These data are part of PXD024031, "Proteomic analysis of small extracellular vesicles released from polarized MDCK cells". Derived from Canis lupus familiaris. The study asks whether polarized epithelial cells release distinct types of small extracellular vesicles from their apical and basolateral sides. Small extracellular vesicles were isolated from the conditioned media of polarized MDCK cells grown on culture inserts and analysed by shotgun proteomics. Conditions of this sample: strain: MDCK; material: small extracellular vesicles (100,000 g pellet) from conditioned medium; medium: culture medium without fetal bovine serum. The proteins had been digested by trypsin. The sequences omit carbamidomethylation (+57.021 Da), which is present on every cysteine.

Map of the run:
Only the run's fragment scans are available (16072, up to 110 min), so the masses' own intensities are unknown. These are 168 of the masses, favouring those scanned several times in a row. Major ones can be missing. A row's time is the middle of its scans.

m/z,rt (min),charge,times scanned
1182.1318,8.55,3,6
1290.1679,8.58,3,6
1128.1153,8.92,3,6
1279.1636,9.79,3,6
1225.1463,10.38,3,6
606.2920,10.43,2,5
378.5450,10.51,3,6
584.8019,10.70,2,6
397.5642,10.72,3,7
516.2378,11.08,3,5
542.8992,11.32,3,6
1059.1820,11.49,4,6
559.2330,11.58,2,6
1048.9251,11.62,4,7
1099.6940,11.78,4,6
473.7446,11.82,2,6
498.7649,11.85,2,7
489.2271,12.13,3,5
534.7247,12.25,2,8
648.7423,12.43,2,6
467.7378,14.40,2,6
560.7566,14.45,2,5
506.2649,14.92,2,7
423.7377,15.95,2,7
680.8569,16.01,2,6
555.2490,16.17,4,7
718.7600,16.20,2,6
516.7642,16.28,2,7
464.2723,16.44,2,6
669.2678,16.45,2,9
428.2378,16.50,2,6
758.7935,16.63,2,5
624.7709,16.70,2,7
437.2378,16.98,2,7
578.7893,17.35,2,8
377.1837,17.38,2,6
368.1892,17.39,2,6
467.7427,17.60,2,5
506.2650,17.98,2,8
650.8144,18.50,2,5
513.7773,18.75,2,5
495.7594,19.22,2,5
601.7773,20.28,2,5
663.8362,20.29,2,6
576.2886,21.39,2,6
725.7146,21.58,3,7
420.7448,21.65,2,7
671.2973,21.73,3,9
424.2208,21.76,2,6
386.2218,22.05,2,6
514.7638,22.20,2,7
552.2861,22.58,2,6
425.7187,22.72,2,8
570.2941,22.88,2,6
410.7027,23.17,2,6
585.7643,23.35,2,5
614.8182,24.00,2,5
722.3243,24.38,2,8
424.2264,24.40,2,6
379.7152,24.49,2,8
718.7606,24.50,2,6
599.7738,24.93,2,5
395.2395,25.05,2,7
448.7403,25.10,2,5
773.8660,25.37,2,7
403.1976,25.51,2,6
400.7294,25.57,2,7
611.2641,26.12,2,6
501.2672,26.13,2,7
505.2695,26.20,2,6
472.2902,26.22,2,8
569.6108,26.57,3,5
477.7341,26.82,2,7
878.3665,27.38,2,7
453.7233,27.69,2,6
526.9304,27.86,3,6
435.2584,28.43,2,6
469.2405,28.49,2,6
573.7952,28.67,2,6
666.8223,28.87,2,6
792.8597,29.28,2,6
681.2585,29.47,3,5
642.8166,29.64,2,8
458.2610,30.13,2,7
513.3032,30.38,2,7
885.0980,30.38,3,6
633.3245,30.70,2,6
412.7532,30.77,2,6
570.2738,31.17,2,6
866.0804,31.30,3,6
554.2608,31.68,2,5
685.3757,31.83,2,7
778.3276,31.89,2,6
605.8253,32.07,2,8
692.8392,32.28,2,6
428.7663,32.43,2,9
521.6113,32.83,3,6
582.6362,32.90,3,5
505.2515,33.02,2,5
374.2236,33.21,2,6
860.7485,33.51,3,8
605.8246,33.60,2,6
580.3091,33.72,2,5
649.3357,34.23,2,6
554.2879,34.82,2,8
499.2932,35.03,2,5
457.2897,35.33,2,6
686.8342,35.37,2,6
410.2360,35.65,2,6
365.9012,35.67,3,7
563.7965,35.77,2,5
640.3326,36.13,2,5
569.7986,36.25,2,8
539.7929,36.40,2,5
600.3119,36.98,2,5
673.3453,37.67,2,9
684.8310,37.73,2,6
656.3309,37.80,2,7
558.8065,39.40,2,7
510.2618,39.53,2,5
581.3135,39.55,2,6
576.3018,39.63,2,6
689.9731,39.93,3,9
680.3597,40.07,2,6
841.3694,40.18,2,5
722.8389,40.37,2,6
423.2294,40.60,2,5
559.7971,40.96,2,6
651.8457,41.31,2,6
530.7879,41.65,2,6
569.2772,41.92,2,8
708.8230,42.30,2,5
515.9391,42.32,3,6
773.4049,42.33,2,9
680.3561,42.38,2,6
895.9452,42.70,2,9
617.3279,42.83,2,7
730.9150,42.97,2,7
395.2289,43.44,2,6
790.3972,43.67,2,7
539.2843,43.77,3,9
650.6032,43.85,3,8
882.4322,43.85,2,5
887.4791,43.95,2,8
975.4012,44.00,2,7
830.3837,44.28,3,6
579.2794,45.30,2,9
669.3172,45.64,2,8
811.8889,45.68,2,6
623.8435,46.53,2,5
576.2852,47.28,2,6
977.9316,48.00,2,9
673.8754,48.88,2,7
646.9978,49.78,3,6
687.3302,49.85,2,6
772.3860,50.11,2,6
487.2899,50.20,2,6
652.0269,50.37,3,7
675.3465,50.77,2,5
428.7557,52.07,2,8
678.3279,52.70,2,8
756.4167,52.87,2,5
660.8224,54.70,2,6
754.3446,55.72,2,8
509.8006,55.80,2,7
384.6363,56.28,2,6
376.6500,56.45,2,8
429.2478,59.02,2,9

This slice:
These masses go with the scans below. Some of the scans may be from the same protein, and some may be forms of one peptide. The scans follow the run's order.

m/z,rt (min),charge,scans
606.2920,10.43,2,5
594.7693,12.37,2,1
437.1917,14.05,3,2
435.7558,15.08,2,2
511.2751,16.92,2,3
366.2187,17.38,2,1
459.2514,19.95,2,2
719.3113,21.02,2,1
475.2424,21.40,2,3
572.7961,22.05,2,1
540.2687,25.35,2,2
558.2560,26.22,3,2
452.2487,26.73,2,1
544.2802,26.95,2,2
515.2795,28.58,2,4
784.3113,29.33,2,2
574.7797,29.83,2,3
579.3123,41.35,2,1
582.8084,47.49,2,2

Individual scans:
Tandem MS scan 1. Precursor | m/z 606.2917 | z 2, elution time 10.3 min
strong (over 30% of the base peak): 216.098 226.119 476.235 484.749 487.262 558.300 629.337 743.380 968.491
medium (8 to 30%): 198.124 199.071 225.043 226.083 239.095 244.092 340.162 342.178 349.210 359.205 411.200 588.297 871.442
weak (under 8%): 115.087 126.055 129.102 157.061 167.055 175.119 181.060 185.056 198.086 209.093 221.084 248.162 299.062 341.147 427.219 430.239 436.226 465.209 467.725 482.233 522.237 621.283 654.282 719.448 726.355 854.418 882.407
Possible identities:
1) NEPQNAAGAPSR: 0.99
Protein: Ras-related protein Rab-5C (RAB5C, P51147)
Peak annotations:
484.749: y10^2+
968.491: y10
743.380: y8
558.300: y6
487.262: y5
226.119: internal-PQ
216.098: a2
476.235: y10-NH3^2+
629.337: y7
359.205: y3
226.083: b2-H2O
340.162: internal-PQN
871.442: y9
244.092: b2
198.124: internal-PQ-CO
411.200: internal-PQNA
342.178: y3-NH3
427.219: y9-H2O^2+
175.119: y1
854.418: y9-NH3
341.147: b3
430.239: y4
436.226: y9^2+
482.233: internal-PQNAA
726.355: y8-NH3
654.282: b6

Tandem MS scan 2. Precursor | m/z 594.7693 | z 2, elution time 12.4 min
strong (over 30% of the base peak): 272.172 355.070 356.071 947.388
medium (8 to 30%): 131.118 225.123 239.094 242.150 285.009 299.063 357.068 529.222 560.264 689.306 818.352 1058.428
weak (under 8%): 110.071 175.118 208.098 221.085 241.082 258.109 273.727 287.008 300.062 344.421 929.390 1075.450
Possible identities:
1) IQEEECQPR: 0.99
Protein: Nedd4 family interacting protein 2 (NDFIP2, A0A8P0N7Y9)
Peak annotations:
947.388: y7
272.172: y2
529.222: y8-H2O^2+
818.352: y6
242.150: b2
1058.428: y8-NH3
689.306: y5
560.264: y4
225.123: b2-NH3
929.390: y7-H2O
175.118: y1
1075.450: y8
258.109: internal-QE

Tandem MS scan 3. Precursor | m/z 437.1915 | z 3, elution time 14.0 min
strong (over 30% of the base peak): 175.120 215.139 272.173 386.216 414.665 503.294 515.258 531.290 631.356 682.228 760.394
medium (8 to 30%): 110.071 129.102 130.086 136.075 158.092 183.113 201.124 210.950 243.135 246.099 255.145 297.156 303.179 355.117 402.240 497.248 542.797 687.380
Possible identities:
1) GCHPDDIENPR: 0.99
Protein: Integrin beta (ITGB1, A0A8C0Q2F0)
Peak annotations:
215.139: internal-IE-CO
515.258: y4
175.120: y1
386.216: y3
682.228: b6
272.173: y2
243.135: internal-IE
110.071: imm(H)
255.145: y2-NH3
497.248: y4-H2O
355.117: b3
158.092: y1-NH3

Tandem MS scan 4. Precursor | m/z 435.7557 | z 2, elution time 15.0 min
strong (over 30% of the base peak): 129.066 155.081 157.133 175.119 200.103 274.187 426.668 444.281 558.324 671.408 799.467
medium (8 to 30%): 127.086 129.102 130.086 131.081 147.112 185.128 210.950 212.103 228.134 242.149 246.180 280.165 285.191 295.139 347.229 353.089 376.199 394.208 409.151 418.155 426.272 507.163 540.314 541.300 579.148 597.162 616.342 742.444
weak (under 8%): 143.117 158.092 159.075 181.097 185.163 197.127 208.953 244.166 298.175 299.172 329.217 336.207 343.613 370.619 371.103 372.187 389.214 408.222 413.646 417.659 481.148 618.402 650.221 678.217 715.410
Possible identities:
1) AGAINPTVK: 0.99
Protein: Dipeptidyl peptidase 4 (DPP4, A0A8C0NCU9)
Peak annotations:
558.324: y5
444.281: y4
129.066: b2
671.408: y6
157.133: internal-AI-CO
799.467: y8
200.103: b3
742.444: y7
246.180: y2
147.112: y1
185.128: internal-AI
228.134: internal-IN
129.102: y1-H2O
540.314: y5-H2O
242.149: internal-GAI
426.272: y4-H2O
130.086: y1-NH3
347.229: y3
541.300: y5-NH3
280.165: internal-PTV-H2O
212.103: internal-NP
336.207: y6^2+
298.175: internal-PTV
329.217: y3-H2O
299.172: internal-AIN

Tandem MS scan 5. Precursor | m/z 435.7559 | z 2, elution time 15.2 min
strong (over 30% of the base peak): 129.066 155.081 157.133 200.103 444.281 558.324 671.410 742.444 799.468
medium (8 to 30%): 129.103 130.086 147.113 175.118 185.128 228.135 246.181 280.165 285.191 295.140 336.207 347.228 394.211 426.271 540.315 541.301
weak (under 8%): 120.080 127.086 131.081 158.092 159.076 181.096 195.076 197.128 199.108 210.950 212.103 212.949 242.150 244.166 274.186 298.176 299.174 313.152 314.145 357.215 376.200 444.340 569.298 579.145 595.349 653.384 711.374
Same precursor as scan 4 and at about the same time. Shared peaks include scan 4's y2, y3, y4, y5, y6, y6^2+, y7 and y8.
Possible identities:
1) AGAINPTVK: 0.99
Protein: Dipeptidyl peptidase 4 (DPP4, A0A8C0NCU9)
Peak annotations:
558.324: y5
444.281: y4
129.066: b2
671.410: y6
799.468: y8
200.103: b3
157.133: internal-AI-CO
742.444: y7
147.113: y1
129.103: y1-H2O
246.181: y2
228.135: internal-IN
426.271: y4-H2O
540.315: y5-H2O
185.128: internal-AI
130.086: y1-NH3
347.228: y3
295.140: internal-NPT-H2O
336.207: y6^2+
541.301: y5-NH3
280.165: internal-PTV-H2O
212.103: internal-NP
298.176: internal-PTV
242.150: internal-GAI
181.096: internal-PT-H2O
199.108: internal-PT
313.152: internal-NPT

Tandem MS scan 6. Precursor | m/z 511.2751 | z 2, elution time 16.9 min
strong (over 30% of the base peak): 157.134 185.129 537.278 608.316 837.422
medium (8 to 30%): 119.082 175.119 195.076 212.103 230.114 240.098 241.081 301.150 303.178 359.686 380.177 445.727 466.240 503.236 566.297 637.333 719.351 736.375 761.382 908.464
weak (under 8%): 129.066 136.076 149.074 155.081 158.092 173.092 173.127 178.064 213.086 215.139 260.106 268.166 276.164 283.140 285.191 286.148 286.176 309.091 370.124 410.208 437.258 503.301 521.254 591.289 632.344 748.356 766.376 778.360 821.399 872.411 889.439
Possible identities:
1) LATQAAYQR: 0.99
Protein: Copine-1 (CPNE1, A0A8P0NAH9)
Peak annotations:
608.316: y5
537.278: y4
837.422: y7
185.129: b2
157.134: a2
736.375: y6
230.114: internal-TQ
175.119: y1
908.464: y8
466.240: y3
212.103: internal-TQ-H2O
445.727: y8-H2O^2+
719.351: y6-NH3
303.178: y2
301.150: internal-ATQ
173.092: internal-AT
410.208: y7-H2O^2+
283.140: internal-ATQ-H2O
268.166: b3-H2O
591.289: y5-NH3
158.092: y1-NH3
136.076: imm(Y)
286.176: b3
286.148: y2-NH3
155.081: internal-AT-H2O

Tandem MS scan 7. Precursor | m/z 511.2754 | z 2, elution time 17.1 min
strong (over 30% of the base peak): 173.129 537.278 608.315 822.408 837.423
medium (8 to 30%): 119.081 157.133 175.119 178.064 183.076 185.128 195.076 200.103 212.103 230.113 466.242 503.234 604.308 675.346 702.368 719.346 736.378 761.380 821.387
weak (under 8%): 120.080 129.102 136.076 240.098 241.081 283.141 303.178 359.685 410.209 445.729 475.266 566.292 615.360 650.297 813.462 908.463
Same precursor as scan 6 and at about the same time. The peaks in common include scan 6's y1, y2, y3, y4, y5, y6, y7 and y8.
Possible identities:
1) LATQAAYQR: 0.99
Protein: Copine-1 (CPNE1, A0A8P0NAH9)
Peak annotations:
608.315: y5
837.423: y7
537.278: y4
175.119: y1
157.133: a2
200.103: internal-QA
185.128: b2
230.113: internal-TQ
736.378: y6
466.242: y3
719.346: y6-NH3
212.103: internal-TQ-H2O
908.463: y8
303.178: y2
410.209: y7-H2O^2+
445.729: y8-H2O^2+
136.076: imm(Y)

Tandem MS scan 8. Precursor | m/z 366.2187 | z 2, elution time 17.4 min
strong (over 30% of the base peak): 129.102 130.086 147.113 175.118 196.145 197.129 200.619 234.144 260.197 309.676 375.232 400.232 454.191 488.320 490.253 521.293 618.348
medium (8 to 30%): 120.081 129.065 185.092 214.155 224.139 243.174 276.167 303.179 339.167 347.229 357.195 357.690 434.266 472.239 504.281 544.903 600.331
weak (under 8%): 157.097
Possible identities:
1) LPSSLSK: 0.99
Protein: Prosaposin (A0A8C0N508)
Peak annotations:
309.676: y6^2+
618.348: y6
147.113: y1
129.102: y1-H2O
521.293: y5
130.086: y1-NH3
234.144: y2
434.266: y4
600.331: y6-H2O
347.229: y3
472.239: internal-PSSLS

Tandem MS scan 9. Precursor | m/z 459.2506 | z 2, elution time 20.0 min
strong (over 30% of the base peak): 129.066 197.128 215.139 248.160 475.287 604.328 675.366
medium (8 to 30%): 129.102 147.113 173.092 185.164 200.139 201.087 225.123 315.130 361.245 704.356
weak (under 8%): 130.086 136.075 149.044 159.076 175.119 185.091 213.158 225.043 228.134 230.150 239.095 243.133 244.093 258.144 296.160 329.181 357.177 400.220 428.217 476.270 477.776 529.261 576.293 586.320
Possible identities:
1) EIAENITK: 0.99
Protein: Arginine--tRNA ligase, cytoplasmic (RARS1, A0A8C0Q2E6)
Peak annotations:
675.366: y6
215.139: a2
475.287: y4
248.160: y2
604.328: y5
201.087: internal-AE
200.139: internal-NI-CO
147.113: y1
315.130: internal-AEN
129.102: y1-H2O
361.245: y3
173.092: internal-AE-CO
225.123: b2-H2O
130.086: y1-NH3
586.320: y5-H2O
228.134: internal-NI
296.160: b3-H2O
243.133: b2
428.217: internal-IAEN
230.150: y2-H2O
357.177: internal-ENI
329.181: y6-H2O^2+
244.093: internal-EN

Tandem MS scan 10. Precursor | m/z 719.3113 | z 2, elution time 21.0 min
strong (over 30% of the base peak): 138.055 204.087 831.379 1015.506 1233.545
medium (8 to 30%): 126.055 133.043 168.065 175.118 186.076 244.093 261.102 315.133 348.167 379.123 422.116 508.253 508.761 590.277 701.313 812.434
Possible identities: no peptide assigned

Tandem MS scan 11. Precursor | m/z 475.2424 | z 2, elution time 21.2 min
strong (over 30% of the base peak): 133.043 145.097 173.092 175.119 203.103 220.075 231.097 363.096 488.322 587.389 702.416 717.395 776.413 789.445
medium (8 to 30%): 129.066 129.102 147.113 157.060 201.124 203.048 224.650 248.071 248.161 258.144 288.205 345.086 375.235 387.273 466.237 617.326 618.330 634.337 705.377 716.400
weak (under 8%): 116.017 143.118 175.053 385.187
Possible identities:
1) CSDVTVIR: 0.99
Protein: Uridine phosphorylase 1 (A0A8C0N3G5)
Peak annotations:
702.416: y6
488.322: y4
789.445: y7
587.389: y5
133.043: a1
175.119: y1
220.075: a2
363.096: b3
248.071: b2
387.273: y3
201.124: internal-VT
345.086: b3-H2O
466.237: p-H2O^2+
288.205: y2

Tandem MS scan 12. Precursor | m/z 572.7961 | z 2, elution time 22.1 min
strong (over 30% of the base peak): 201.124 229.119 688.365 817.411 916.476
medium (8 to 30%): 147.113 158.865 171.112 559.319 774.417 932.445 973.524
Possible identities:
1) VEVEENGQLK: 0.99
Protein: DnaJ heat shock protein family (Hsp40) member B6 (DNAJB6, A0A8P0SAR8)
Peak annotations:
201.124: a2
229.119: b2
916.476: y8
817.411: y7
688.365: y6
559.319: y5
147.113: y1

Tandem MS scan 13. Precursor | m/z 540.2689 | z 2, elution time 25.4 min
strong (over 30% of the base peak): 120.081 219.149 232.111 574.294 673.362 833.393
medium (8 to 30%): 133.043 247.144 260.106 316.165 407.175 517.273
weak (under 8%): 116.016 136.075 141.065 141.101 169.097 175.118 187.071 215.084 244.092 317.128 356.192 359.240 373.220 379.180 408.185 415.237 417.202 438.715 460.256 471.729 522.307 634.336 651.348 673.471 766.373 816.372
Possible identities:
1) FVCVGGSPTR: 0.99
Protein: Uridine phosphorylase 1 (A0A8C0N3G5)
Peak annotations:
574.294: y6
833.393: y8
219.149: a2
120.081: imm(F)
673.362: y7
232.111: internal-VC-CO
133.043: imm(C(cam))
407.175: b3
247.144: b2
517.273: y5
260.106: internal-VC
356.192: y3-NH3
175.118: y1
417.202: y8^2+
373.220: y3
816.372: y8-NH3
379.180: a3
317.128: internal-CVG
460.256: y4

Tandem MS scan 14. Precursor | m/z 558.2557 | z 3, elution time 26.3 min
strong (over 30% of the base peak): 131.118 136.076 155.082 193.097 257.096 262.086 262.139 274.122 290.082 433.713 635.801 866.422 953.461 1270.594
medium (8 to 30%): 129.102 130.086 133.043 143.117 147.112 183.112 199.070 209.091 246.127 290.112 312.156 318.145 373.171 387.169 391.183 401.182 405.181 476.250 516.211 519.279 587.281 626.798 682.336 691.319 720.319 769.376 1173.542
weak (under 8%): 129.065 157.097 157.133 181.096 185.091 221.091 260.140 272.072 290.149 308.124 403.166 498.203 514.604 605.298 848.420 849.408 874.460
Possible identities:
1) ICEPGYSPSYKEDK: 0.99
Protein: Cathepsin B (A0A8C0TG06)
Peak annotations:
866.422: y7
635.801: y11^2+
953.461: y8
136.076: imm(Y)
274.122: b2
290.082: internal-CE
262.086: internal-CE-CO
155.082: internal-PG
193.097: internal-GY-CO
1270.594: y11
433.713: y7^2+
262.139: y2
1173.542: y10
147.112: y1
587.281: y10^2+
129.102: y1-H2O
691.319: y12-H2O^2+
519.279: y4
720.319: internal-PSYKED
318.145: internal-PGY
682.336: y5
246.127: a2
373.171: y3-H2O
130.086: y1-NH3
769.376: y6
133.043: imm(C(cam))
626.798: y11-H2O^2+
391.183: y3
290.112: internal-GYS-H2O
476.250: internal-PSYK
848.420: y7-H2O
403.166: b3
308.124: internal-GYS
849.408: y7-NH3
260.140: y4^2+
221.091: internal-GY
185.091: internal-SP
272.072: internal-CE-H2O
157.097: internal-SP-CO

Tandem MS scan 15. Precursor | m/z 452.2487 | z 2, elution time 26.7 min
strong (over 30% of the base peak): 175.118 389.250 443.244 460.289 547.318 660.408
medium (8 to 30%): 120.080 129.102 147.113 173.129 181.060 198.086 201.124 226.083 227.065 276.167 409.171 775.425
Possible identities:
1) QDLSAITR: 0.99
Protein: COP9 signalosome subunit 7A (COPS7A, A0A8I3PVM0)
Peak annotations:
547.318: y5
443.244: p-H2O^2+
460.289: y4
389.250: y3
660.408: y6
175.118: y1
276.167: y2
226.083: b2-H2O
201.124: internal-LS
775.425: y7
173.129: internal-LS-CO
227.065: b2-NH3

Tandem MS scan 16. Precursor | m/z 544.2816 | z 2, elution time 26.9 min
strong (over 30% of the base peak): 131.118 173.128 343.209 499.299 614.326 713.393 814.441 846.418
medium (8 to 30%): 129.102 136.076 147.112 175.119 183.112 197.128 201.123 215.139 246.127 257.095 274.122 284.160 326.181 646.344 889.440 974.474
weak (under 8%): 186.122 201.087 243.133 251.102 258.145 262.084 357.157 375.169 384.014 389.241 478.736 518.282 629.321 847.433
Possible identities:
1) ICTVDGVPAR: 0.99
Protein: RAS related (RRAS, A0A8I3PIP7)
Peak annotations:
814.441: y8
499.299: y5
614.326: y6
343.209: y3
173.128: internal-TV-CO
713.393: y7
274.122: b2
326.181: y3-NH3
974.474: y9
175.119: y1
197.128: internal-VP
183.112: internal-TV-H2O
246.127: a2
201.123: internal-TV
375.169: b3
262.084: internal-CT
357.157: b3-H2O
478.736: y9-H2O^2+

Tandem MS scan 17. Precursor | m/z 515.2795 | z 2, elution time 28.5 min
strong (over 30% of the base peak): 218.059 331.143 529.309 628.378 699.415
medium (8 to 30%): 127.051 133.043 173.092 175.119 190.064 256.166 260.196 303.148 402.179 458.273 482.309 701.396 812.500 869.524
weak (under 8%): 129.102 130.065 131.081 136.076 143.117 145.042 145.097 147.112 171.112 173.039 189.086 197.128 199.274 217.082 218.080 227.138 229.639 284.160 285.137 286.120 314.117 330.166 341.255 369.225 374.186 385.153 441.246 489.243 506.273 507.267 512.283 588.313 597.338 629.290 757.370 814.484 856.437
Possible identities:
1) CGIAVAPVSR: 0.99
Protein: Dipeptidyl peptidase 4 (DPP4, A0A8C0NCU9)
Peak annotations:
699.415: y7
218.059: b2
331.143: b3
529.309: y5
628.378: y6
458.273: y4
303.148: a3
812.500: y8
133.043: a1
402.179: b4
190.064: a2
869.524: y9
175.119: y1
441.246: y4-NH3
171.112: internal-GI
143.117: internal-GI-CO
512.283: y5-NH3
197.128: internal-PV
506.273: p-H2O^2+
374.186: a4
284.160: internal-PVS

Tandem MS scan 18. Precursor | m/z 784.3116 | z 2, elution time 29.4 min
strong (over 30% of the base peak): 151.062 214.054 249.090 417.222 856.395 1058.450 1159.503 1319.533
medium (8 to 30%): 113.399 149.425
Possible identities:
1) TM[Oxidation]CTSDFYEGQGR: 0.90
Protein: Uridine phosphorylase 1 (A0A8C0N3G5)
Peak annotations:
1159.503: y10
856.395: y7
1319.533: y11
249.090: b2
1058.450: y9
417.222: y4

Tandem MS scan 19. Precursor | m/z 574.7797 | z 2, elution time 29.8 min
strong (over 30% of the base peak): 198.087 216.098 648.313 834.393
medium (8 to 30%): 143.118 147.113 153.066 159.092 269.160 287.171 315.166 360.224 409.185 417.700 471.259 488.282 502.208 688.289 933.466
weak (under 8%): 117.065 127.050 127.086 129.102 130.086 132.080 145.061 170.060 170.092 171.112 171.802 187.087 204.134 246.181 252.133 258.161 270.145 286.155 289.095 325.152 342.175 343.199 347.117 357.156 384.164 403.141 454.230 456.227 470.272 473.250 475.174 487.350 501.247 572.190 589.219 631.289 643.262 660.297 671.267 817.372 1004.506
Possible identities:
1) GSAVWCQNVK: 0.99
Protein: Prosaposin (A0A8C0N508)
Peak annotations:
834.393: y6
198.087: b3-H2O
648.313: y5
216.098: b3
287.171: a4
933.466: y7
143.118: internal-AV-CO
159.092: imm(W)
488.282: y4
315.166: b4
360.224: y3
409.185: y6-NH3^2+
417.700: y6^2+
147.113: y1
502.208: internal-CQNV
471.259: y4-NH3
347.117: internal-WC
403.141: internal-CQN
817.372: y6-NH3
1004.506: y8
130.086: y1-NH3
501.247: b5
589.219: internal-WCQN
475.174: internal-WCQ
286.155: internal-VW
470.272: y4-H2O
171.112: internal-AV
342.175: internal-QNV
117.065: a2
127.050: b2-H2O
258.161: internal-VW-CO
129.102: y1-H2O
145.061: b2
246.181: y2
289.095: internal-CQ
631.289: y5-NH3
343.199: y3-NH3
473.250: a5
643.262: b6-H2O

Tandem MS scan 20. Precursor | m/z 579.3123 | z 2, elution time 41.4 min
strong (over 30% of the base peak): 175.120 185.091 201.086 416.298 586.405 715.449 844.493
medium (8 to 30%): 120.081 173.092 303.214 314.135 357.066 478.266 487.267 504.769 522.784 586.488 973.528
Possible identities:
1) [Acetyl]-AAEEEGLLKR: 0.99
Protein: Mannose-P-dolichol utilization defect 1 protein (MPDU1, A0A8C0Q754)
Peak annotations:
844.493: y7
586.405: y5
185.091: b2
201.086: internal-AE
715.449: y6
175.120: y1
416.298: y3
522.784: y9^2+
973.528: y8
314.135: b3
173.092: internal-AE-CO
478.266: y8-H2O^2+
303.214: y2
487.267: y8^2+

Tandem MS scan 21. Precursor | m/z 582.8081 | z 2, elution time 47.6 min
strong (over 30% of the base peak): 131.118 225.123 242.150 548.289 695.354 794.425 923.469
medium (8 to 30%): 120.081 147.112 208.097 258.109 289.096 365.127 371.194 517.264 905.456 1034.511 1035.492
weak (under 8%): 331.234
Possible identities:
1) LQEVFGCAIK: 0.99
Protein: Arginine--tRNA ligase, cytoplasmic (RARS1, A0A8C0Q2E6)
Peak annotations:
923.469: y8
695.354: y6
242.150: b2
794.425: y7
225.123: b2-NH3
548.289: y5
371.194: b3
517.264: y9-H2O^2+
1034.511: y9-NH3
258.109: internal-QE
905.456: y8-H2O
147.112: y1
120.081: imm(F)
289.096: internal-GCA
365.127: internal-FGC
331.234: y3

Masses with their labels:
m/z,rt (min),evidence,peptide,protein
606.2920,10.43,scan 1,NEPQNAAGAPSR,RAB5C
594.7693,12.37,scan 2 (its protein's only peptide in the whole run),IQEEECQPR,NDFIP2 (rests on one peptide)
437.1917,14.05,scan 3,GCHPDDIENPR,ITGB1
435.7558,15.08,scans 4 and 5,AGAINPTVK,DPP4
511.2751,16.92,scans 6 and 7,LATQAAYQR,CPNE1
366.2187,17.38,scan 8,LPSSLSK,Prosaposin (A0A8C0N508)
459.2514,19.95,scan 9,EIAENITK,RARS1
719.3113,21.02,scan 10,not assigned,-
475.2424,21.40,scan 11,CSDVTVIR,Uridine phosphorylase 1 (A0A8C0N3G5)
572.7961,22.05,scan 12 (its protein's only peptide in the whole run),VEVEENGQLK,DNAJB6 (rests on one peptide)
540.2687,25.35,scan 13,FVCVGGSPTR,Uridine phosphorylase 1 (A0A8C0N3G5)
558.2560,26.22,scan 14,ICEPGYSPSYKEDK,Cathepsin B (A0A8C0TG06)
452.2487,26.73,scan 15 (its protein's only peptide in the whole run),QDLSAITR,COPS7A (rests on one peptide)
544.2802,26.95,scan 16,ICTVDGVPAR,RRAS
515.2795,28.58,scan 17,CGIAVAPVSR,DPP4
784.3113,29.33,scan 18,TM[Oxidation]CTSDFYEGQGR,Uridine phosphorylase 1 (A0A8C0N3G5)
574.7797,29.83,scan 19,GSAVWCQNVK,Prosaposin (A0A8C0N508)
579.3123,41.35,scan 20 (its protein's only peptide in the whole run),[Acetyl]-AAEEEGLLKR,MPDU1 (rests on one peptide)
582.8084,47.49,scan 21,LQEVFGCAIK,RARS1

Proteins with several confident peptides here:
- Scans 4, 5 and 17: 2 peptides of Dipeptidyl peptidase 4 (DPP4, A0A8C0NCU9). These scans cover residues 424-432 and 813-822 of its 930 residues.
- Scans 8 and 19: 2 peptides of Prosaposin (A0A8C0N508). These scans cover residues 28-37 and 352-358 of its 527 residues.
- Scans 9 and 21: 2 peptides of Arginine--tRNA ligase, cytoplasmic (RARS1, A0A8C0Q2E6). These scans cover residues 80-89 and 136-143 of its 660 residues.
- Scans 11, 13 and 18: 3 peptides of Uridine phosphorylase 1 (A0A8C0N3G5). These scans cover residues 186-195, 262-269 and 338-350 of its 600 residues.